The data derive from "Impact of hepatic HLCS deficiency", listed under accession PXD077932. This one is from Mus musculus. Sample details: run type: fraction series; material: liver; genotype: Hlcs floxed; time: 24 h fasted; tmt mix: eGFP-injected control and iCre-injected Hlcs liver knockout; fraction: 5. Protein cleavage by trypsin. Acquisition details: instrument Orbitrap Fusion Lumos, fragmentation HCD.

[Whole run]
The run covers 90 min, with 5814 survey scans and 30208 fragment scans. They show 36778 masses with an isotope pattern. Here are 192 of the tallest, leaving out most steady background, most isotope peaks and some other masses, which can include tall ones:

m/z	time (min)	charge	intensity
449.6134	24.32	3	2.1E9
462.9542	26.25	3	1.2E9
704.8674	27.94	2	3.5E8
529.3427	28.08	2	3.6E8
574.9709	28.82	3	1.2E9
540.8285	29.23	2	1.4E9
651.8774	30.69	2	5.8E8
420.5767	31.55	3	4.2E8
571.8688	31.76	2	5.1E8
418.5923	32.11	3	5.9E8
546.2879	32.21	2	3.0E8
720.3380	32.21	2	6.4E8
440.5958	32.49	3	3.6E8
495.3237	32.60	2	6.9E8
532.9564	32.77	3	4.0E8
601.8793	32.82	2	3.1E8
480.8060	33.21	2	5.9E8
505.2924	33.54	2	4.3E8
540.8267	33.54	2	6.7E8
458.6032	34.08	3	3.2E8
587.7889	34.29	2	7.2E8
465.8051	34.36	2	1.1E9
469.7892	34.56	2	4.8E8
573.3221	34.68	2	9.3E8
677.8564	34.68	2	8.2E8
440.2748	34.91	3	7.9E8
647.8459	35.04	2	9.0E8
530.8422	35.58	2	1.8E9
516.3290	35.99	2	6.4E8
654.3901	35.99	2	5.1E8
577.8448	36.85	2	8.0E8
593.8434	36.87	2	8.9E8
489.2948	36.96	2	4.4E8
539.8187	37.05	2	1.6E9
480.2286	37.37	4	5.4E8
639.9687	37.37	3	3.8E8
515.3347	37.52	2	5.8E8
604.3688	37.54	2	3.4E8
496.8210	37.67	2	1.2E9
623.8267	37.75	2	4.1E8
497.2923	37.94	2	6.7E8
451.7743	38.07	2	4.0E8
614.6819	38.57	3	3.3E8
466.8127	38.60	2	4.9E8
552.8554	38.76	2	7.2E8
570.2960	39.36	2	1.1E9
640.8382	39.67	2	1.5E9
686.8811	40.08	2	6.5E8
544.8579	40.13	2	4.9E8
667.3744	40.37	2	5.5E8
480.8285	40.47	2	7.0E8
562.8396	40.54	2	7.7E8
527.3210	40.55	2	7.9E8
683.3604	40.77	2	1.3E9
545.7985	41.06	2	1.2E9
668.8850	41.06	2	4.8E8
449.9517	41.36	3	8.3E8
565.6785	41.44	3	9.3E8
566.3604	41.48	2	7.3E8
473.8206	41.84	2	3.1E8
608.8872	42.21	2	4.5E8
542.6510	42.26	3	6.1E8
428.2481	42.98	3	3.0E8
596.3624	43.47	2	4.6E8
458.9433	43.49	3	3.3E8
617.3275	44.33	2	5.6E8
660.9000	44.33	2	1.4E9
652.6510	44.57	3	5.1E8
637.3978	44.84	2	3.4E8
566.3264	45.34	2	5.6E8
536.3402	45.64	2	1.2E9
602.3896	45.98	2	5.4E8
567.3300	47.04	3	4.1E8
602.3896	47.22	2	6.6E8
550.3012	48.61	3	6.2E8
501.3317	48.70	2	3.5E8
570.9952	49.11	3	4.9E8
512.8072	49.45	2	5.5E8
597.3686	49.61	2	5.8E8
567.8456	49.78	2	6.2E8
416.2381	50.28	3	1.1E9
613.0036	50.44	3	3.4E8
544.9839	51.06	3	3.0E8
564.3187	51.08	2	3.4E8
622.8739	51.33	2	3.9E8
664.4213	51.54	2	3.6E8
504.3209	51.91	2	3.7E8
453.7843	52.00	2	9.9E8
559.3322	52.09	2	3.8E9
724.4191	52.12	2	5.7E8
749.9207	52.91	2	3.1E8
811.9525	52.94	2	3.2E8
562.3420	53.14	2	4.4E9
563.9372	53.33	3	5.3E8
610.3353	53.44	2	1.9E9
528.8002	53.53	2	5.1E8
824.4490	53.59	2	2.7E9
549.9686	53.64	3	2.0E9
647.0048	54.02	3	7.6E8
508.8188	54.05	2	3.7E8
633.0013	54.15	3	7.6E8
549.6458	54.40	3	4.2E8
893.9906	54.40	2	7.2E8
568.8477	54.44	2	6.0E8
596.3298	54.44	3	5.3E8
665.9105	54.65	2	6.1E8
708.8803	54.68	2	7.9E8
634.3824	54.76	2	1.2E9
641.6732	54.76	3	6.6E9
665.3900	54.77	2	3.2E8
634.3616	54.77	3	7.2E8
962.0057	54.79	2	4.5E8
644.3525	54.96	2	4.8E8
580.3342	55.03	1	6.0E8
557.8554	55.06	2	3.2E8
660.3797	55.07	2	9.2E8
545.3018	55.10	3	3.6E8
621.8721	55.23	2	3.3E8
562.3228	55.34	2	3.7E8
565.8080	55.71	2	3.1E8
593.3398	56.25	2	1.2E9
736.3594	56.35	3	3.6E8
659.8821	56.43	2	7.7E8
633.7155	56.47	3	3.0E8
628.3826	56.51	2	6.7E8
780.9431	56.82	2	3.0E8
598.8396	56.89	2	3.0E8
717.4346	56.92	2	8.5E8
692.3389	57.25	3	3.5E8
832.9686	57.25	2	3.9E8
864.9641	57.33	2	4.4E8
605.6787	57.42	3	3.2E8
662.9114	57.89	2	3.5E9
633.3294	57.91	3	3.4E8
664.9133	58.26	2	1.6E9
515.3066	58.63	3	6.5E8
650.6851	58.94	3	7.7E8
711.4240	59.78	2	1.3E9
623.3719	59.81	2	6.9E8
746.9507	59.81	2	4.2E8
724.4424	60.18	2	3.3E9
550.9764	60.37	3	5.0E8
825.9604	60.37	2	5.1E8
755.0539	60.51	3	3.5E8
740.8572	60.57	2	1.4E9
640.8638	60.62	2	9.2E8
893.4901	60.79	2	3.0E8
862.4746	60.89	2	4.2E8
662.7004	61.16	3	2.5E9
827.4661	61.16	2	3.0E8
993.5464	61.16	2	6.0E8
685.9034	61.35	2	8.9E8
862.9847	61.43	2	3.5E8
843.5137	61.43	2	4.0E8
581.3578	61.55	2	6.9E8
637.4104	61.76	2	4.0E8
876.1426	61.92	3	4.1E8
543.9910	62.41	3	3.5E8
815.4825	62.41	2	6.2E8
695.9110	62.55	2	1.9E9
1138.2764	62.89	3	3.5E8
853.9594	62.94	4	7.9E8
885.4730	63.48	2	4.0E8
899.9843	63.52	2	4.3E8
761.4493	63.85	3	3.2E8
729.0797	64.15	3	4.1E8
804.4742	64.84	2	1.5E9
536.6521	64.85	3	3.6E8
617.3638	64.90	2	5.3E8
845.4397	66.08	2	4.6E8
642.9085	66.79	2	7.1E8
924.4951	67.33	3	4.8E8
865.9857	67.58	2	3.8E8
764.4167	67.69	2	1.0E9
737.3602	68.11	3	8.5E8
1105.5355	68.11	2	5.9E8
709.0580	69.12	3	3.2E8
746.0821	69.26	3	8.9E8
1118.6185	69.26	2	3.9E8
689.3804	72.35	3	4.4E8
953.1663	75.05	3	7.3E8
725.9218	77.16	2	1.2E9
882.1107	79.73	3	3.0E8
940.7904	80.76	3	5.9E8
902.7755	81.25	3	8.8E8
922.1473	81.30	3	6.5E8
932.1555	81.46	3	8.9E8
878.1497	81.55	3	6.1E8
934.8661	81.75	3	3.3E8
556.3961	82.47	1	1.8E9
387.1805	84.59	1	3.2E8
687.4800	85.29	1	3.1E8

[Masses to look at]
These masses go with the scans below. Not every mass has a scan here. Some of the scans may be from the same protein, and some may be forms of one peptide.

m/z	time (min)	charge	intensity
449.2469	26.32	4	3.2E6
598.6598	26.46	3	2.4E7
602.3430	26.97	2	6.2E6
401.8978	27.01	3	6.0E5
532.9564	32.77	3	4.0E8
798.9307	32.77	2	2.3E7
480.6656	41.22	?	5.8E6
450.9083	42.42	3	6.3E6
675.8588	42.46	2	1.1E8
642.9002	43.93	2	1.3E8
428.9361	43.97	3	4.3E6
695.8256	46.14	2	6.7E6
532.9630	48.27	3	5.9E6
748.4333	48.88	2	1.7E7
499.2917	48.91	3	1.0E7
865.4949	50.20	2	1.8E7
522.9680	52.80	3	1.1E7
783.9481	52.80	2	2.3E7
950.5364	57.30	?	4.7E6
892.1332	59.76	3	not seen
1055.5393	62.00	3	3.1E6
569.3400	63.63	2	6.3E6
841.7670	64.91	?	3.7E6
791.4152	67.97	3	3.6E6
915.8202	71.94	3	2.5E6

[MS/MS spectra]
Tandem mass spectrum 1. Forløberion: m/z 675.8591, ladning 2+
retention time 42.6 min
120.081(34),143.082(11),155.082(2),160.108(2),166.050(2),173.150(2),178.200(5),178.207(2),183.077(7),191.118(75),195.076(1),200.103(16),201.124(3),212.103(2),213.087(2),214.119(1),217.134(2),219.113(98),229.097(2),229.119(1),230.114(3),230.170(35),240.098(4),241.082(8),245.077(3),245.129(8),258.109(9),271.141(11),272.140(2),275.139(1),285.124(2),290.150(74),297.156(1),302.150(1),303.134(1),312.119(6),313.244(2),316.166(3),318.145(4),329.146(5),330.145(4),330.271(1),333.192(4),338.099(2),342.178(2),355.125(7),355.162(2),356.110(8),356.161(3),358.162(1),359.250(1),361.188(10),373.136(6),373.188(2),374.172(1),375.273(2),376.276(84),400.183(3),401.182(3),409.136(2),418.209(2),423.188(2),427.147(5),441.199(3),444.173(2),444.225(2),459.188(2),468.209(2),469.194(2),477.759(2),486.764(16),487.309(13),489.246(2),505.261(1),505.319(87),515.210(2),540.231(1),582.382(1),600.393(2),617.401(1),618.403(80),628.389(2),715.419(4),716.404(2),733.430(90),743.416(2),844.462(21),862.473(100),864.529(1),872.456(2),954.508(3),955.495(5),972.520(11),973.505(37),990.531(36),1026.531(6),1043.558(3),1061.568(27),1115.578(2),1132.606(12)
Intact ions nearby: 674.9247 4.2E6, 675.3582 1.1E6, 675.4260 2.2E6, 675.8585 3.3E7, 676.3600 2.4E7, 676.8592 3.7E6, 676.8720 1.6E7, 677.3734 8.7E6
Top candidate: AFAAQEDLEK[+229.1629] [99%]
From: Radixin (Rdx, P26043)
Peaks accounted for: immonium F 120.081 | int AA 143.082 | a2 191.118 | int AQ 200.103 | int DL-CO 201.124 | b2 219.113 | int DL 229.119 | int QE-CO 230.114 | intact tag 230.170 | int QE-H2O 240.098 | int ED 245.077 | int QE 258.109 | int AAQ 271.141 | b3-H2O 272.140 | b3 290.150 | int AQE 329.146 | a4 333.192 | int QED-H2O 355.125 | int EDL 358.162 | y1-NH3 359.250 | b4 361.188 | int QED 373.136 | y1 376.276 | int AAQE 400.183 | int FAAQ 418.209 | int AQED 444.173 | y6-H2O^2 486.764 | y2-H2O 487.309 | b5 489.246 | y2 505.319 | y3-H2O 600.393 | y3 618.403 | y4-H2O 715.419 | y4-NH3 716.404 | y4 733.430 | y5-H2O 844.462 | y5 862.473 | y6-H2O 972.520 | y6-NH3 973.505 | y6 990.531 | y7-H2O 1043.558 | y7 1061.568 | y8-NH3 1115.578 | y8 1132.606

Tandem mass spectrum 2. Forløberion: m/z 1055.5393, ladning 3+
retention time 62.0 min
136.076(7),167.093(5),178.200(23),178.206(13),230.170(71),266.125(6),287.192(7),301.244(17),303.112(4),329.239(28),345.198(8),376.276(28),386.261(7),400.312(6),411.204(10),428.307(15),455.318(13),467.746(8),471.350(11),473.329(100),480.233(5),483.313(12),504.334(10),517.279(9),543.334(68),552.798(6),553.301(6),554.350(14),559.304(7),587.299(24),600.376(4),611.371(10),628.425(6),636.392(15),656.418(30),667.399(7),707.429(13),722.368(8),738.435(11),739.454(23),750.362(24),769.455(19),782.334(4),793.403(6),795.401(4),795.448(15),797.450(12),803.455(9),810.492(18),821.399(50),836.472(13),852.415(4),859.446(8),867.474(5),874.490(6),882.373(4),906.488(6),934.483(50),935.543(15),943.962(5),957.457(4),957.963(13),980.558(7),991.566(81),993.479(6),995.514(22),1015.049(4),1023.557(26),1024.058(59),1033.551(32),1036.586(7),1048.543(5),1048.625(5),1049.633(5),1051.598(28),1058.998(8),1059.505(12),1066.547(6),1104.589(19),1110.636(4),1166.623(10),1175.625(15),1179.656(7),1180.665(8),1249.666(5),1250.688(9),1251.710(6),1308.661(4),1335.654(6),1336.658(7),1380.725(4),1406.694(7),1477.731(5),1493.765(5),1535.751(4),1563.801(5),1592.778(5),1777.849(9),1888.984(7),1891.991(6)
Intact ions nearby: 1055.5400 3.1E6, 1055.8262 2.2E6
Top candidate: [+229.1629]-DGGQYALVAAC[+57.0215]AAGGQ[+0.9840]GHAMIVEAYPK[+229.1629] [55%] or [+229.1629]-DGGQYALVAAC[+57.0215]AAGGQGHAMIVEAYPK[+229.1629] with an M+1 precursor [35%]
From: Trifunctional enzyme subunit beta, mitochondrial (Hadhb, Q99JY0)
Peaks accounted for (best match): immonium Y 136.076 | intact tag 230.170 | int GHA 266.125 | int AAC[+57.0215] 303.112 | b1 345.198 | y1 376.276 | y2-H2O 455.318 | y2 473.329 | a4 559.304 | b4 587.299 | y3 636.392 | y4 707.429 | a5 722.368 | b5 750.362 | a6 793.403 | b6 821.399 | y5 836.472 | a7 906.488 | b7 934.483 | y6 935.543 | b19^2 993.479 | b8 1033.551 | y7 1048.625 | y7 isotope 1049.633 | b20^2 1058.998 | b20^2 isotope 1059.505 | b9 1104.589 | b10 1175.625 | y8 1179.656 | y8 isotope 1180.665 | b11 1335.654 | b11 isotope 1336.658 | b12 1406.694 | b13 1477.731 | b17 1777.849

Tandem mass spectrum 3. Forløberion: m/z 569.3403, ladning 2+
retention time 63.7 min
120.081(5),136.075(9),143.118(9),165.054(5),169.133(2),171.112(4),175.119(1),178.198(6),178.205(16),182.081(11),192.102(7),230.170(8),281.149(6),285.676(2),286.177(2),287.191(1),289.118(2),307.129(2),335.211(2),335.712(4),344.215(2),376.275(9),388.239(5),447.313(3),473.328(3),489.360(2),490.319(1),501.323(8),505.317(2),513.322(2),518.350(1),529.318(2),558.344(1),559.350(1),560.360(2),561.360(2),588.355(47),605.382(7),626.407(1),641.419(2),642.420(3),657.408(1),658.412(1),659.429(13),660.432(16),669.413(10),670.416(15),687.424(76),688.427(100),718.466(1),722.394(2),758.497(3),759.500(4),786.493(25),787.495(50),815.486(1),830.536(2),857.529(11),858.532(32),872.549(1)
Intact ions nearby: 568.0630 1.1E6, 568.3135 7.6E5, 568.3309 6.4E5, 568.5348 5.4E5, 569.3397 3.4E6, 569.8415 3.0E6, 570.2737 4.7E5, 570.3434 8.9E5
Top candidate: [+229.1629]-GTLSVVAVY [99%]
From: Complement C3 (C3, P01027)
Peaks accounted for: immonium Y 136.075 | y1 182.081 | intact tag 230.170 | y2 281.149 | int SVV 286.177 | b1 287.191 | b2 388.239 | a3 473.328 | b3 501.323 | a4 560.360 | b4 588.355 | a5 659.429 | b5-H2O 669.413 | b5 687.424 | a6 758.497 | b6 786.493 | b7 857.529

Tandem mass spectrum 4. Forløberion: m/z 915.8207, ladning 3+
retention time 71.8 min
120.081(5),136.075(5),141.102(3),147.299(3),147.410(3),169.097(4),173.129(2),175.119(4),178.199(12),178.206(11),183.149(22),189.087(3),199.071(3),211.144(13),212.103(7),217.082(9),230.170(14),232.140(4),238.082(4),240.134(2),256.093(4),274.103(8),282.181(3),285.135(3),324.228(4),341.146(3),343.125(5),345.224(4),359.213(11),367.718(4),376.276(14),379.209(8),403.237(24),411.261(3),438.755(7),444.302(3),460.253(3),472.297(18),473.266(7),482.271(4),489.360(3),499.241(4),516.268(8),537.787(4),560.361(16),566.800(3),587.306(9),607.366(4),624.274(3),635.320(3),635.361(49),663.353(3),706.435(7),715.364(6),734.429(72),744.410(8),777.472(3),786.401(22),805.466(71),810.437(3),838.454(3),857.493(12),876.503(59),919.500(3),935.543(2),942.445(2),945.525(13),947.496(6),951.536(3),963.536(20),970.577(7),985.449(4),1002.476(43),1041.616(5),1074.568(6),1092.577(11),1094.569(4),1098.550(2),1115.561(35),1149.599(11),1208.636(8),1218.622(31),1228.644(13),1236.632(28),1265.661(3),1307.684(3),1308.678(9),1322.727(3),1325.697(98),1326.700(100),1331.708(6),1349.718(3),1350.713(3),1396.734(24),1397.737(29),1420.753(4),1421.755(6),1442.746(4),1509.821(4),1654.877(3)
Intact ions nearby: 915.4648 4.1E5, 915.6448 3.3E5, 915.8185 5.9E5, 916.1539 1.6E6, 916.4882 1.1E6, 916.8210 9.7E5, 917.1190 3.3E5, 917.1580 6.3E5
Top candidate: [+229.1629]-ELYVAASEGSIAPILSEAQAHFGR [99%]
From: FAD synthase (Flad1, Q8R123)
Peaks accounted for: immonium F 120.081 | immonium Y 136.075 | int AP-CO 141.102 | int AP 169.097 | y1 175.119 | int PI-CO 183.149 | int SE-CO 189.087 | int SE-H2O 199.071 | int PI 211.144 | int SE 217.082 | intact tag 230.170 | y2 232.140 | int SEG-H2O 256.093 | int SEG 274.103 | int IAP 282.181 | int HF 285.135 | int PIL 324.228 | b1 359.213 | y3 379.209 | int PILS 411.261 | a2 444.302 | b2 472.297 | y4-NH3 499.241 | y4 516.268 | y5 587.306 | a3 607.366 | b3 635.361 | y12^2 663.353 | a4 706.435 | y6 715.364 | b4 734.429 | a5 777.472 | y7 786.401 | b5 805.466 | b6 876.503 | a7 935.543 | b7-H2O 945.525 | b7 963.536 | y9-NH3 985.449 | y9 1002.476 | b8-H2O 1074.568 | b8 1092.577 | y10 1115.561 | b9 1149.599 | a10 1208.636 | b10-H2O 1218.622 | y11 1228.644 | b10 1236.632 | y12-H2O 1307.684 | y12-NH3 1308.678 | y12 1325.697 | y12 isotope 1326.700 | b11-H2O 1331.708 | b11 1349.718 | b11 isotope 1350.713 | y13 1396.734 | y13 isotope 1397.737 | b12 1420.753 | b12 isotope 1421.755 | y14 1509.821

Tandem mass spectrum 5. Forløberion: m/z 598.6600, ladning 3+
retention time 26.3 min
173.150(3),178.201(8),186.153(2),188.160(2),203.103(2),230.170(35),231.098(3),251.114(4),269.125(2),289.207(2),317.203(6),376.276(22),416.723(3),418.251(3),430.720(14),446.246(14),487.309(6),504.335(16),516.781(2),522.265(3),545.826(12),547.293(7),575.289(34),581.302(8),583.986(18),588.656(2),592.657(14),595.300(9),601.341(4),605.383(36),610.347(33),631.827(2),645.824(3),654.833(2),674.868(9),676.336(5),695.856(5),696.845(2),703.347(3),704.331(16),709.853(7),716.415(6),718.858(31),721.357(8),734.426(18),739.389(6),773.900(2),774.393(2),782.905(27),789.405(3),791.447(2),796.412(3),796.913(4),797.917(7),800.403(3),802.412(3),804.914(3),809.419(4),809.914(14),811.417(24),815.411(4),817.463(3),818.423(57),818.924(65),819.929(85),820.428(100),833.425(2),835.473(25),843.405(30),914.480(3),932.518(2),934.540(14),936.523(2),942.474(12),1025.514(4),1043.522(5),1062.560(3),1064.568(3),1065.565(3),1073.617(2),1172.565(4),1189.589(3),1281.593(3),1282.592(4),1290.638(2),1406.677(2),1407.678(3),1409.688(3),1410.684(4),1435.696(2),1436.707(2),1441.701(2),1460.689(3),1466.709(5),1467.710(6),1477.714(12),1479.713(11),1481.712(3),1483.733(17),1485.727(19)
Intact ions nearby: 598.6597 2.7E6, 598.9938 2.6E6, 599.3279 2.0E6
Top candidate: [+229.1629]-SEEERVTETQK[+229.1629] [99%]
From: Radixin (Rdx, P26043)
Peaks accounted for: intact tag 230.170 | a1 289.207 | b1 317.203 | y1 376.276 | a2 418.251 | b5^2 430.720 | b2 446.246 | y2-NH3 487.309 | y2 504.335 | b7-NH3^2 522.265 | y7^2 545.826 | a3 547.293 | b3 575.289 | precursor-H2O^3 592.657 | b8^2 595.300 | y8-H2O^2 601.341 | y3 605.383 | y8^2 610.347 | b9^2 645.824 | y9^2 674.868 | a4 676.336 | b4 704.331 | b10^2 709.853 | y4-H2O 716.415 | y4 734.426 | y10^2 739.389 | y5-H2O 817.463 | y5 835.473 | b5-NH3 843.405 | y6 934.540 | b6-NH3 942.474 | b7-NH3 1043.522 | y7-NH3 1073.617 | b8-NH3 1172.565 | b8 1189.589 | b9 1290.638

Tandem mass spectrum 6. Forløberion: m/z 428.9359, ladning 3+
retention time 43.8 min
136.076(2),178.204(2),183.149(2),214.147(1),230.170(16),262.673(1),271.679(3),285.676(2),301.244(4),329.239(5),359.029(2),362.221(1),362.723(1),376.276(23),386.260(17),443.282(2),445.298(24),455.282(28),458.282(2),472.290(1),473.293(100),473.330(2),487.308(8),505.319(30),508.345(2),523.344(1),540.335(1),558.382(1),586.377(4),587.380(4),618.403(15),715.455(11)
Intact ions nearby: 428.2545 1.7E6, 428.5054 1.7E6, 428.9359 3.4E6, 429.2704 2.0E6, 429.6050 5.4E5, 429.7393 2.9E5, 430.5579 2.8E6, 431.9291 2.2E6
Top candidate: [+229.1629]-VGSPPLEK[+229.1629] [99%]
From: Trifunctional enzyme subunit beta, mitochondrial (Hadhb, Q99JY0)
Peaks accounted for: intact tag 230.170 | a1 301.244 | b1 329.239 | y1 376.276 | b2 386.260 | a3 445.298 | b3-H2O 455.282 | b3 473.293 | y2-H2O 487.308 | y2 505.319 | y3 618.403 | y4 715.455

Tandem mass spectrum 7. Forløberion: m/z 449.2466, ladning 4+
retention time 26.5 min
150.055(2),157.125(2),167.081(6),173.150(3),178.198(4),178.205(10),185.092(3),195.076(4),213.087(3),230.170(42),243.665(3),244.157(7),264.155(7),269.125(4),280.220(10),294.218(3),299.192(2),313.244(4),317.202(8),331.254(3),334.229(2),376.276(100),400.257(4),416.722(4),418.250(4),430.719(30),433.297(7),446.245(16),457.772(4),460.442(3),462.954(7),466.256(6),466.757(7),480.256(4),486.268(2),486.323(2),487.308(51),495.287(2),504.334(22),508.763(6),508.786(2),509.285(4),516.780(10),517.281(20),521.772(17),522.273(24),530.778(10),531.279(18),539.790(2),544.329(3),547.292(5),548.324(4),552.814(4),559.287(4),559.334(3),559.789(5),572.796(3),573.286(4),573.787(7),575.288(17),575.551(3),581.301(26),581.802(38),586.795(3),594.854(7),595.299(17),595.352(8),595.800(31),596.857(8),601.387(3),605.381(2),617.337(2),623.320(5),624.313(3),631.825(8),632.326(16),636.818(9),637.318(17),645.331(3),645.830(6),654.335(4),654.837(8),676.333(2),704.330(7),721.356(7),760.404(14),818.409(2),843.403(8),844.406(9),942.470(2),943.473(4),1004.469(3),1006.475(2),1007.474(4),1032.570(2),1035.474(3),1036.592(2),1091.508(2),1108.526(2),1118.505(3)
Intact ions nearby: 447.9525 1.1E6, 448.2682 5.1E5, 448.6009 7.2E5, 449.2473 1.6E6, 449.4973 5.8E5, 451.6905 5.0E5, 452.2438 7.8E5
The same neutral mass as scan 5, at another charge and at about the same time. Recurring here: that scan's b2, b3, b4, b5^2, b8^2, y1, y2 and y3.
Top candidate: [+229.1629]-SEEERVTETQK[+229.1629] [99%]
From: Radixin (Rdx, P26043)
Peaks accounted for: intact tag 230.170 | y2-NH3^2 244.157 | b1 317.202 | y1 376.276 | a2 418.250 | b5^2 430.719 | b2 446.245 | b6^2 480.256 | int ERVT 486.268 | y2-H2O 486.323 | y2-NH3 487.308 | y2 504.334 | b7-H2O^2 521.772 | b7^2 530.778 | a3 547.292 | b3 575.288 | b8^2 595.299 | y3 605.381 | b9-H2O^2 636.818 | a4 676.333 | b4 704.330 | b5-NH3 843.403 | b5-NH3 isotope 844.406 | b6-NH3 942.470

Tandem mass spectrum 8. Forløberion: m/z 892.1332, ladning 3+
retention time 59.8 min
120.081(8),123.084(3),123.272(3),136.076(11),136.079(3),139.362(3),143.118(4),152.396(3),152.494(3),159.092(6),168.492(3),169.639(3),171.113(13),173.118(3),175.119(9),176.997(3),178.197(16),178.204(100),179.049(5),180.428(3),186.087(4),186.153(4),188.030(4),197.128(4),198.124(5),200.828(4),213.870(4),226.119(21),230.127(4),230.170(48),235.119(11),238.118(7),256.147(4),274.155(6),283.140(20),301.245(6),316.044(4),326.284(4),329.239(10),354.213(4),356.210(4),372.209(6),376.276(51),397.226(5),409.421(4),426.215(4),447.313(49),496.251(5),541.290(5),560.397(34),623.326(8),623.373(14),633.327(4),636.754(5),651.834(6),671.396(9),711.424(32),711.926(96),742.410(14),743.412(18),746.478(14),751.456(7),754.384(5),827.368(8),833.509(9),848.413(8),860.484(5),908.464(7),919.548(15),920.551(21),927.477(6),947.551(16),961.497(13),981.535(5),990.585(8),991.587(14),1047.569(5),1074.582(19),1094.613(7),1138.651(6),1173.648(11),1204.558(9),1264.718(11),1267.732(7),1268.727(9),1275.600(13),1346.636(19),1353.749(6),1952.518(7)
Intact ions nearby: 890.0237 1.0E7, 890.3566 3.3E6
Top candidate: VAVYSPHTAYDAAPQGVNSWLAK[+229.1629] [99%]
From: NIF3-like protein 1 (Nif3l1, Q9EQ80)
Peaks accounted for: immonium Y 136.076 | a2 143.118 | immonium W 159.092 | b2 171.113 | intact tag 230.170 | int PQG 283.140 | y1 376.276 | y2 447.313 | int PQGVN 496.251 | y3 560.397 | y4 746.478 | b7 754.384 | y5 833.509 | b9-H2O 908.464 | y6 947.551 | b11 1204.558 | b12 1275.600 | b13 1346.636

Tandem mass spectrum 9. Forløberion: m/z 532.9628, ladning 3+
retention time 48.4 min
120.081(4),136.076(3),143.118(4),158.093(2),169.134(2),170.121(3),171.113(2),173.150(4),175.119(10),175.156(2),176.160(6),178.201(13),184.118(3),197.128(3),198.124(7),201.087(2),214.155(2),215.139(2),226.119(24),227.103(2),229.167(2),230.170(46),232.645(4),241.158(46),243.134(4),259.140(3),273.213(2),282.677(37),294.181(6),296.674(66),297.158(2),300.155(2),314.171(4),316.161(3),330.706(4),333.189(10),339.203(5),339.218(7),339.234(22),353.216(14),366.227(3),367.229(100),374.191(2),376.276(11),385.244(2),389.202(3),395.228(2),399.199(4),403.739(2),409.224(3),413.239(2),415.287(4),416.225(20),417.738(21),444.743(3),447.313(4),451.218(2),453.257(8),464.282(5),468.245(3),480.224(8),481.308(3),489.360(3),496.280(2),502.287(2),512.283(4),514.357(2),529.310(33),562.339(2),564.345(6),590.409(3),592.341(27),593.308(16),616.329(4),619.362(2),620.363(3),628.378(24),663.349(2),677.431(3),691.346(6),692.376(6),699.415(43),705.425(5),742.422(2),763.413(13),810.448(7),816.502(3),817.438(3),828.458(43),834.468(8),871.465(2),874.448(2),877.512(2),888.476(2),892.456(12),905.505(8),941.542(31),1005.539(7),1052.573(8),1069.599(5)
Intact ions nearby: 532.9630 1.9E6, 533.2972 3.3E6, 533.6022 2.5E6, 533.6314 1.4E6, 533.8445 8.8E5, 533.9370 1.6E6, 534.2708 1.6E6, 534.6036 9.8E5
Top candidate: [+229.1629]-HPQLEAVLM[+15.9949]GTR [99%]
From: FAD synthase (Flad1, Q8R123)
Peaks accounted for: int AV-CO 143.118 | y1-NH3 158.093 | int AV 171.113 | y1 175.119 | b1^2 184.118 | int PQ-CO 198.124 | int EA 201.087 | int LE-CO 215.139 | int PQ 226.119 | intact tag 230.170 | b2^2 232.645 | int LE 243.134 | y2-NH3 259.140 | b3^2 296.674 | y5^2 297.158 | int EAV 300.155 | int LEA 314.171 | y3-NH3 316.161 | y3 333.189 | int PQL 339.203 | a1 339.234 | b4^2 353.216 | b1 367.229 | b5-NH3^2 409.224 | int LEAV 413.239 | y4-CH4SO 416.225 | b5^2 417.738 | b6-NH3^2 444.743 | b6^2 453.257 | b2 464.282 | int PQLE 468.245 | y4 480.224 | y5-CH4SO 529.310 | a3 564.345 | b3 592.341 | y5 593.308 | y6-CH4SO 628.378 | a4 677.431 | y6 692.376 | y7-CH4SO 699.415 | b4 705.425 | y7 763.413 | b5-NH3 817.438 | y8-CH4SO 828.458 | b5 834.468 | y8-H2O 874.448 | a6 877.512 | b6-NH3 888.476 | y8 892.456 | b6 905.505 | y9-CH4SO 941.542 | y9 1005.539 | y10-CH4SO 1069.599

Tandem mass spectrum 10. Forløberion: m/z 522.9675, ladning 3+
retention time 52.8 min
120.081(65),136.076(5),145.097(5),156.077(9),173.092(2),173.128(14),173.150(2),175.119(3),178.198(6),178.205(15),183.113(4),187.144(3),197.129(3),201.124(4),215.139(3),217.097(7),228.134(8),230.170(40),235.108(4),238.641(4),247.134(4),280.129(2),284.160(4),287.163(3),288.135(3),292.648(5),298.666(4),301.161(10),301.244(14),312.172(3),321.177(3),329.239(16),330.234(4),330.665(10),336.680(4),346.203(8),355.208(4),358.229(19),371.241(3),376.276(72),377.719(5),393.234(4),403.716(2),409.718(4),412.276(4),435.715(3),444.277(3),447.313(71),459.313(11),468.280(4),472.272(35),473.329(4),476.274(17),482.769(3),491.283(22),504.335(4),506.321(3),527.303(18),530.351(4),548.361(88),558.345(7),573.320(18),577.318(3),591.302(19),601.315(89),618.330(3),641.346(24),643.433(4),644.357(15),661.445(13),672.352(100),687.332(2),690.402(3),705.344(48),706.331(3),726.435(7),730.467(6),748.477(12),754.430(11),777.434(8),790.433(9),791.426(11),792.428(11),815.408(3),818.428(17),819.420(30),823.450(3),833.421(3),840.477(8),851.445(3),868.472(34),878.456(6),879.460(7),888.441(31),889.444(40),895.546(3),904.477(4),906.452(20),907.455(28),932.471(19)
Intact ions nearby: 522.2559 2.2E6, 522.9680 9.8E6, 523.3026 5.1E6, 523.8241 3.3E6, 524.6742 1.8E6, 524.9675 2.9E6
Top candidate: [+229.1629]-QNEAFSLTAK[+229.1629] [99%]
From: Complement C3 (C3, P01027)
Peaks accounted for: immonium F 120.081 | int TA-CO 145.097 | int TA 173.092 | int SL-CO 173.128 | int SL-H2O 183.113 | int LT-CO 187.144 | int LT-H2O 197.129 | int SL 201.124 | int LT 215.139 | int FS-H2O 217.097 | intact tag 230.170 | int FS 235.108 | a1 330.234 | b1 358.229 | y1 376.276 | a2 444.277 | y2 447.313 | b2 472.272 | y3-H2O 530.351 | y3 548.361 | a3 573.320 | b3 601.315 | y4-H2O 643.433 | a4 644.357 | y4 661.445 | b4 672.352 | y5-H2O 730.467 | y5 748.477 | a5 791.426 | a5 isotope 792.428 | b5 819.420 | a6 878.456 | b6-H2O 888.441 | y6 895.546 | b6 906.452

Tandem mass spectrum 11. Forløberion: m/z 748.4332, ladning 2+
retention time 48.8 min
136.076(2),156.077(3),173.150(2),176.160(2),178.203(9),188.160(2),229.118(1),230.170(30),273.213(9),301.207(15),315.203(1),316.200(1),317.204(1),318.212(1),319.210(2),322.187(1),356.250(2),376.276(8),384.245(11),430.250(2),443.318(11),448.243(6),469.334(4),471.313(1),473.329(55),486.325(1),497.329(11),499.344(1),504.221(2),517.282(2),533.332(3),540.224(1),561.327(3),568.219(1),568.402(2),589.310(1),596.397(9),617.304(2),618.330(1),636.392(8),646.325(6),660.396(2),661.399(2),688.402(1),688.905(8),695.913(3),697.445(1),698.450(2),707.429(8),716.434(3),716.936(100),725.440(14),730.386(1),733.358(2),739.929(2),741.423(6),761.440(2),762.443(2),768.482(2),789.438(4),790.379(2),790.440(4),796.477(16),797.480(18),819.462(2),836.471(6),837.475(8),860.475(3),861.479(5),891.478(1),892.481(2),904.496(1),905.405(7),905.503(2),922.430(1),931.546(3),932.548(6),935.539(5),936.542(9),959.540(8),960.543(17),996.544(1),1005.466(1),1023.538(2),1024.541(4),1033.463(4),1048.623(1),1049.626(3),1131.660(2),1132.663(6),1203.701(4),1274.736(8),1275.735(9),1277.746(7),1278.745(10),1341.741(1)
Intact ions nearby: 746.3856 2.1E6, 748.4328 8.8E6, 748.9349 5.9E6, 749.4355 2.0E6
Top candidate: [+229.1629]-AM[+15.9949]IVEAYPK[+229.1629] [99%]
From: Trifunctional enzyme subunit beta, mitochondrial (Hadhb, Q99JY0)
Peaks accounted for: immonium Y 136.076 | intact tag 230.170 | a1 273.213 | b1 301.207 | y1 376.276 | b2-CH4SO 384.245 | b2 448.243 | y2 473.329 | b3-CH4SO 497.329 | a3 533.332 | b3 561.327 | b4-CH4SO 596.397 | y3 636.392 | b4 660.396 | y4 707.429 | precursor-CH4SO^2 716.434 | b5-CH4SO 725.440 | a5 761.440 | b5 789.438 | b6-CH4SO 796.477 | y5 836.471 | b6 860.475 | y6 935.539 | b7-CH4SO 959.540 | b7 1023.538 | y7 1048.623 | y8-CH4SO 1131.660

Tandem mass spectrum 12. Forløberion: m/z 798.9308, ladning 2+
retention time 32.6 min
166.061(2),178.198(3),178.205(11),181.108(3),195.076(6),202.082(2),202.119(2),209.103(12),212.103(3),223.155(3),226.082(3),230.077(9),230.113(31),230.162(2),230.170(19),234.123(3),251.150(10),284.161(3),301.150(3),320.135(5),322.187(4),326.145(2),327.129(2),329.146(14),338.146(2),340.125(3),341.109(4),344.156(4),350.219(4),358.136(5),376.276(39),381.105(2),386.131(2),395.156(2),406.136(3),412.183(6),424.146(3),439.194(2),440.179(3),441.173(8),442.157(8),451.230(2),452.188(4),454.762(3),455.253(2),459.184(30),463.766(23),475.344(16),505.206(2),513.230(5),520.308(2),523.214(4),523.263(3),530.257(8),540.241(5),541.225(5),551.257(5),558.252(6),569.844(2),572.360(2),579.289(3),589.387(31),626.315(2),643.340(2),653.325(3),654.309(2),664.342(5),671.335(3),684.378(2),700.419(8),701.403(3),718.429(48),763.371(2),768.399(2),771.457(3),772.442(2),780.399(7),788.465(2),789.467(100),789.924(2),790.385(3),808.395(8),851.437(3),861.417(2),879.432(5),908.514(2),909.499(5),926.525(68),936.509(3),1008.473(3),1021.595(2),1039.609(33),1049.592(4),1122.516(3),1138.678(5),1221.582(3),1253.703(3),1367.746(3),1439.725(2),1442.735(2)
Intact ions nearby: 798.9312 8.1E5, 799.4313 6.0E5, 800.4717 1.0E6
Top candidate: TQNDVLHAENVK[+229.1629] [99%]
From: Radixin (Rdx, P26043)
Peaks accounted for: int HA-CO 181.108 | int ND-CO 202.082 | a2 202.119 | int HA 209.103 | b2-H2O 212.103 | int LH-CO 223.155 | int ND 230.077 | b2 230.113 | intact tag 230.170 | int LH 251.150 | int HAE-H2O 320.135 | int LHA 322.187 | b3-H2O 326.145 | b3-NH3 327.129 | int NDV 329.146 | int HAE 338.146 | b3 344.156 | int VLH 350.219 | int QND 358.136 | y1 376.276 | b4-H2O 441.173 | b4-NH3 442.157 | int LHAE 451.230 | int HAEN 452.188 | y6-H2O^2 454.762 | y6-NH3^2 455.253 | b4 459.184 | y6^2 463.766 | y2 475.344 | y7^2 520.308 | a5 530.257 | b5-H2O 540.241 | b5-NH3 541.225 | b5 558.252 | y8^2 569.844 | y3-NH3 572.360 | y3 589.387 | a6 643.340 | b6-H2O 653.325 | b6-NH3 654.309 | b6 671.335 | y10^2 684.378 | y4-H2O 700.419 | y4-NH3 701.403 | y4 718.429 | y5-H2O 771.457 | y5-NH3 772.442 | a7 780.399 | y5 789.467 | precursor-H2O^2 789.924 | b7-H2O 790.385 | b7 808.395 | a8 851.437 | b8-H2O 861.417 | b8 879.432 | y6-H2O 908.514 | y6-NH3 909.499 | y6 926.525 | b9 1008.473 | y7-H2O 1021.595 | y7 1039.609 | b10 1122.516 | y8 1138.678 | b11 1221.582 | y9 1253.703 | y10 1367.746

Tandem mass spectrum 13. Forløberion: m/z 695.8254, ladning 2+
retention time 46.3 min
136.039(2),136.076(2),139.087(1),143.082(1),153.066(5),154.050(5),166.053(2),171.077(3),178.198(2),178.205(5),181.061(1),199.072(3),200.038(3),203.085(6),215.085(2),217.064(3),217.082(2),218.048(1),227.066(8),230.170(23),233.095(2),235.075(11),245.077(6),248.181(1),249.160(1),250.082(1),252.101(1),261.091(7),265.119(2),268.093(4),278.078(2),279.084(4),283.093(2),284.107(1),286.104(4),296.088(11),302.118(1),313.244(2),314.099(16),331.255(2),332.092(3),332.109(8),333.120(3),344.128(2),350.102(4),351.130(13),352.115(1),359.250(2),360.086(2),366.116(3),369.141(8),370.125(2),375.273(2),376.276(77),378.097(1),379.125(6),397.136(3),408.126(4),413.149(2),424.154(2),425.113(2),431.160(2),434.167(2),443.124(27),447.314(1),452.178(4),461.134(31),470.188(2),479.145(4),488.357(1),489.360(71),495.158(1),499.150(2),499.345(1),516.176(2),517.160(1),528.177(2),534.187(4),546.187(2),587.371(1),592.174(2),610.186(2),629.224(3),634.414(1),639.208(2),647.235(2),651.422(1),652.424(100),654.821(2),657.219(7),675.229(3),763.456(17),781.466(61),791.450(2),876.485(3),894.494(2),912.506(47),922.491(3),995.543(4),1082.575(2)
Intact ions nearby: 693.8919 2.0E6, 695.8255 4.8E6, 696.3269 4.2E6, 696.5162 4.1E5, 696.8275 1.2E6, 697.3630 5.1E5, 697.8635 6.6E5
Top candidate: EDSM[+15.9949]MEYLK[+229.1629] [99%]
From: Radixin (Rdx, P26043)
Peaks accounted for: immonium Y 136.076 | int SM[+15.9949]-H2O 217.064 | a2 217.082 | b2-H2O 227.066 | intact tag 230.170 | int ME-CO 233.095 | int SM[+15.9949] 235.075 | b2 245.077 | int ME 261.091 | int M[+15.9949]M 279.084 | b3-H2O 314.099 | int DSM[+15.9949]-H2O 332.092 | b3 332.109 | int DSM[+15.9949] 350.102 | y1-NH3 359.250 | int SM[+15.9949]M 366.116 | y1 376.276 | int M[+15.9949]ME 408.126 | int MEY 424.154 | b4-H2O 461.134 | b4 479.145 | y2 489.360 | int SM[+15.9949]ME 495.158 | b5-CH4SO 546.187 | b5-H2O 592.174 | b5 610.186 | y3-H2O 634.414 | y3 652.424 | b6-CH4SO 675.229 | y4-H2O 763.456 | y4 781.466 | y5-H2O 894.494 | y5 912.506 | y6-CH4SO 995.543 | y7-CH4SO 1082.575

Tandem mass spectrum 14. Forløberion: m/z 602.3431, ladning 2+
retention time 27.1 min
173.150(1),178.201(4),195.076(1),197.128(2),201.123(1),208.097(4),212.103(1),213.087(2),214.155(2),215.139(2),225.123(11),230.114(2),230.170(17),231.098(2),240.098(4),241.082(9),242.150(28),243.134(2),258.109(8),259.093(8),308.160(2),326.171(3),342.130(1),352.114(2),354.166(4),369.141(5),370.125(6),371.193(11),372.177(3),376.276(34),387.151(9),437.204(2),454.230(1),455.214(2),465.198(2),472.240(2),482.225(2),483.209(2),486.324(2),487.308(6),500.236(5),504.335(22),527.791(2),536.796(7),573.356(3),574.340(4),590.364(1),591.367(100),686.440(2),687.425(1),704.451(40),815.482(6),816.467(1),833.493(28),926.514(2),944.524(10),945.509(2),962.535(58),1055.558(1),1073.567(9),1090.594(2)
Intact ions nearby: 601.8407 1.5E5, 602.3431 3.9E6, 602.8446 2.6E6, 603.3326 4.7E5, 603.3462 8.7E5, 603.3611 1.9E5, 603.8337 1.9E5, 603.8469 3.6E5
Top candidate: QIEEQTVK[+229.1629] [85%] or IQEEQTVK[+229.1629] [10%]
From: Radixin (Rdx, P26043)
Peaks accounted for (best match): int TV 201.123 | int QT-H2O 212.103 | a2 214.155 | int IE-CO 215.139 | b2-NH3 225.123 | int QT 230.114 | intact tag 230.170 | int EE-CO 231.098 | int EQ-H2O 240.098 | int EE-H2O 241.082 | b2 242.150 | int IE 243.134 | int EQ 258.109 | int EE 259.093 | b3-NH3 354.166 | int EEQ-H2O 369.141 | b3 371.193 | int IEE 372.177 | y1 376.276 | int EEQ 387.151 | a4 472.240 | b4-H2O 482.225 | b4-NH3 483.209 | b4 500.236 | y4-H2O 686.440 | y4-NH3 687.425 | y4 704.451 | y5-H2O 815.482 | y5-NH3 816.467 | y5 833.493 | y6-H2O 944.524 | y6-NH3 945.509 | y6 962.535

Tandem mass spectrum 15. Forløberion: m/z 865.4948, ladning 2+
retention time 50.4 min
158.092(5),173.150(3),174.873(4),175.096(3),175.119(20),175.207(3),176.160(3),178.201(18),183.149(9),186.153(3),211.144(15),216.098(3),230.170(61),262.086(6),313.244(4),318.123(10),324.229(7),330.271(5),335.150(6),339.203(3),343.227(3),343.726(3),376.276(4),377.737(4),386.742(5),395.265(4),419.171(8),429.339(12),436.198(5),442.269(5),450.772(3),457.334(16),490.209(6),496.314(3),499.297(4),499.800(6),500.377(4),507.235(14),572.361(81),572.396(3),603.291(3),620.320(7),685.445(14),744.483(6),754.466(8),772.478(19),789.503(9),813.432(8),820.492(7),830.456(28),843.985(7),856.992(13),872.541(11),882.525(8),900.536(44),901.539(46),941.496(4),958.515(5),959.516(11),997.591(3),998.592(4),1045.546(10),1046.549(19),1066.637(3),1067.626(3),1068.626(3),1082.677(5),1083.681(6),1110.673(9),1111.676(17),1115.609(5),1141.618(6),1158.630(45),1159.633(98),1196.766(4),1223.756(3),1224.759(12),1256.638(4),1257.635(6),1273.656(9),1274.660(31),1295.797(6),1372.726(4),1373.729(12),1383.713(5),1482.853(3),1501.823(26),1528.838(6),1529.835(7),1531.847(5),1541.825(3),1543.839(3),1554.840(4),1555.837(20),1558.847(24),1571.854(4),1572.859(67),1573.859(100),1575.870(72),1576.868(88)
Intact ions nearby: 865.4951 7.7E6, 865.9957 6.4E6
Top candidate: [+229.1629]-KVDLSQPLIATC[+57.0215]R [65%] or K[+229.1629]VDLSQPLIATC[+57.0215]R [30%]
From: Thiosulfate sulfurtransferase (Tst, P52196)
Peaks accounted for (best match): y1-NH3 158.092 | y1 175.119 | intact tag 230.170 | y2-NH3 318.123 | int PLI 324.229 | a1 330.271 | y2 335.150 | int QPL 339.203 | int PLIA 395.265 | y3-NH3 419.171 | a2 429.339 | y3 436.198 | b6^2 450.772 | b2 457.334 | y4-NH3 490.209 | int PLIAT 496.314 | b7^2 499.297 | y4 507.235 | b3 572.361 | y5-NH3 603.291 | y5 620.320 | b4 685.445 | a5 744.483 | b5-H2O 754.466 | b5 772.478 | y7-NH3 813.432 | y7 830.456 | a6 872.541 | b6-H2O 882.525 | b6 900.536 | b6 isotope 901.539 | y8-NH3 941.496 | y8 958.515 | b7 997.591 | b7 isotope 998.592 | y9 1045.546 | a8 1082.677 | a8 isotope 1083.681 | b8 1110.673 | y10 1158.630 | b9 1223.756 | y11-NH3 1256.638 | y11 1273.656 | y12 1372.726

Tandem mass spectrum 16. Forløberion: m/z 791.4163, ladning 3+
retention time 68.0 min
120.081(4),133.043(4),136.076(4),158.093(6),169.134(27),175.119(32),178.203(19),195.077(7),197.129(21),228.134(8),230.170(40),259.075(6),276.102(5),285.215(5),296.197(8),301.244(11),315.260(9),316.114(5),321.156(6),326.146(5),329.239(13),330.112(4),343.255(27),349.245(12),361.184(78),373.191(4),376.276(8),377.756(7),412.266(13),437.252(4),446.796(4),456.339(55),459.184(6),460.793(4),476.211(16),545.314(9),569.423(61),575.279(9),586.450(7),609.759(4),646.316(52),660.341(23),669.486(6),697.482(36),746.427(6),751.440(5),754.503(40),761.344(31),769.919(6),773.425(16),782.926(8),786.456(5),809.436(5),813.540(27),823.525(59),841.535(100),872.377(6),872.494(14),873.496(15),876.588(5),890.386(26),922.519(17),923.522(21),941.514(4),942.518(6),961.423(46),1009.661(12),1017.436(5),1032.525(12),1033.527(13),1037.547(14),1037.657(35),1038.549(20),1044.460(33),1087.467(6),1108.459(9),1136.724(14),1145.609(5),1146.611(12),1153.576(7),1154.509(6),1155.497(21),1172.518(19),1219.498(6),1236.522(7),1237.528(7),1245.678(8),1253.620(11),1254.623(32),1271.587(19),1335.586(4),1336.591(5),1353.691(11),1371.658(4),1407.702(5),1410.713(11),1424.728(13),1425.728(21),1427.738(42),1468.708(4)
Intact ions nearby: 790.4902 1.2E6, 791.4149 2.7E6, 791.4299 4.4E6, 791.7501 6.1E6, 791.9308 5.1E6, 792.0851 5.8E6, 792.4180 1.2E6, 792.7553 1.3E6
Top candidate: [+229.1629]-IILQGSPVVQM[+15.9949]AEDAVDGER [99%]
From: Complement C3 (C3, P01027)
Peaks accounted for: y1-NH3 158.093 | int PV-CO 169.134 | y1 175.119 | int PV 197.129 | int VQ 228.134 | intact tag 230.170 | int QM[+15.9949] 276.102 | int PVV 296.197 | a1 315.260 | int AED 316.114 | b1 343.255 | y3 361.184 | b2 456.339 | y4-NH3 459.184 | y4 476.211 | b3 569.423 | y5 575.279 | y11-H2O^2 609.759 | y6 646.316 | a4 669.486 | b4 697.482 | b5 754.503 | y7 761.344 | a6 813.540 | b6-H2O 823.525 | b6 841.535 | y8-H2O 872.377 | y8 890.386 | y9 961.423 | a8 1009.661 | b8 1037.657 | y10-CH4SO 1044.460 | y10 1108.459 | b9 1136.724 | y11-CH4SO 1172.518 | y11-NH3 1219.498 | y11 1236.522 | y11 isotope 1237.528 | y12-CH4SO 1271.587 | y12 1335.586 | y12 isotope 1336.591

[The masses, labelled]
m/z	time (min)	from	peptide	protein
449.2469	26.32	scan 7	[+229.1629]-SEEERVTETQK[+229.1629]	Rdx
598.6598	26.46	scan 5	[+229.1629]-SEEERVTETQK[+229.1629]	Rdx
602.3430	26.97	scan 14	QIEEQTVK[+229.1629]	Rdx
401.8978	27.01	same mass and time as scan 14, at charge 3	QIEEQTVK[+229.1629]	Rdx
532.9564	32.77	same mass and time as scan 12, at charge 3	TQNDVLHAENVK[+229.1629]	Rdx
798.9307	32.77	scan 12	TQNDVLHAENVK[+229.1629]	Rdx
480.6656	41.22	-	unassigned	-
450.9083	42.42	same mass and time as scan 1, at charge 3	AFAAQEDLEK[+229.1629]	Rdx
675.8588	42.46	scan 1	AFAAQEDLEK[+229.1629]	Rdx
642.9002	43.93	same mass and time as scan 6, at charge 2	[+229.1629]-VGSPPLEK[+229.1629]	Hadhb
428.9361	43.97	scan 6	[+229.1629]-VGSPPLEK[+229.1629]	Hadhb
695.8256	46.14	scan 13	EDSM[+15.9949]MEYLK[+229.1629]	Rdx
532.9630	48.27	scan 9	[+229.1629]-HPQLEAVLM[+15.9949]GTR	Flad1
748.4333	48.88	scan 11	[+229.1629]-AM[+15.9949]IVEAYPK[+229.1629]	Hadhb
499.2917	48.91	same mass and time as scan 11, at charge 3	[+229.1629]-AM[+15.9949]IVEAYPK[+229.1629]	Hadhb
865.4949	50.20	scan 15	[+229.1629]-KVDLSQPLIATC[+57.0215]R (site uncertain)	Tst
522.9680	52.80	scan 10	[+229.1629]-QNEAFSLTAK[+229.1629]	C3
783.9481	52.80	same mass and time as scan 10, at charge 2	[+229.1629]-QNEAFSLTAK[+229.1629]	C3
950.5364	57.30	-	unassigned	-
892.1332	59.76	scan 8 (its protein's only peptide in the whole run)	VAVYSPHTAYDAAPQGVNSWLAK[+229.1629]	Nif3l1 (rests on one peptide)
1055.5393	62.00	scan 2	[+229.1629]-DGGQYALVAAC[+57.0215]AAGGQ[+0.9840]GHAMIVEAYPK[+229.1629] (uncertain)	Hadhb
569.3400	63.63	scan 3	[+229.1629]-GTLSVVAVY	C3
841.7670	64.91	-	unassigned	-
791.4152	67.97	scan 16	[+229.1629]-IILQGSPVVQM[+15.9949]AEDAVDGER	C3
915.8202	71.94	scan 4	[+229.1629]-ELYVAASEGSIAPILSEAQAHFGR	Flad1

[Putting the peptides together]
- Scans 1, 5, 7, 12, 13 and 14: 5 peptides of Radixin (Rdx, P26043). These scans cover residues 185-193, 353-360, 449-458, 510-520 and 545-556 of its 583 residues.
- Scans 2, 6 and 11: 3 peptides of Trifunctional enzyme subunit beta, mitochondrial (Hadhb, Q99JY0). These scans cover residues 410-417 and 449-475 of its 475 residues.
- Scans 3, 10 and 16: 3 peptides of Complement C3 (C3, P01027). These scans cover residues 980-999, 1326-1335 and 1340-1348 of its 1663 residues.
- Scans 4 and 9: 2 peptides of FAD synthase (Flad1, Q8R123). These scans cover residues 188-211 and 383-394 of its 492 residues.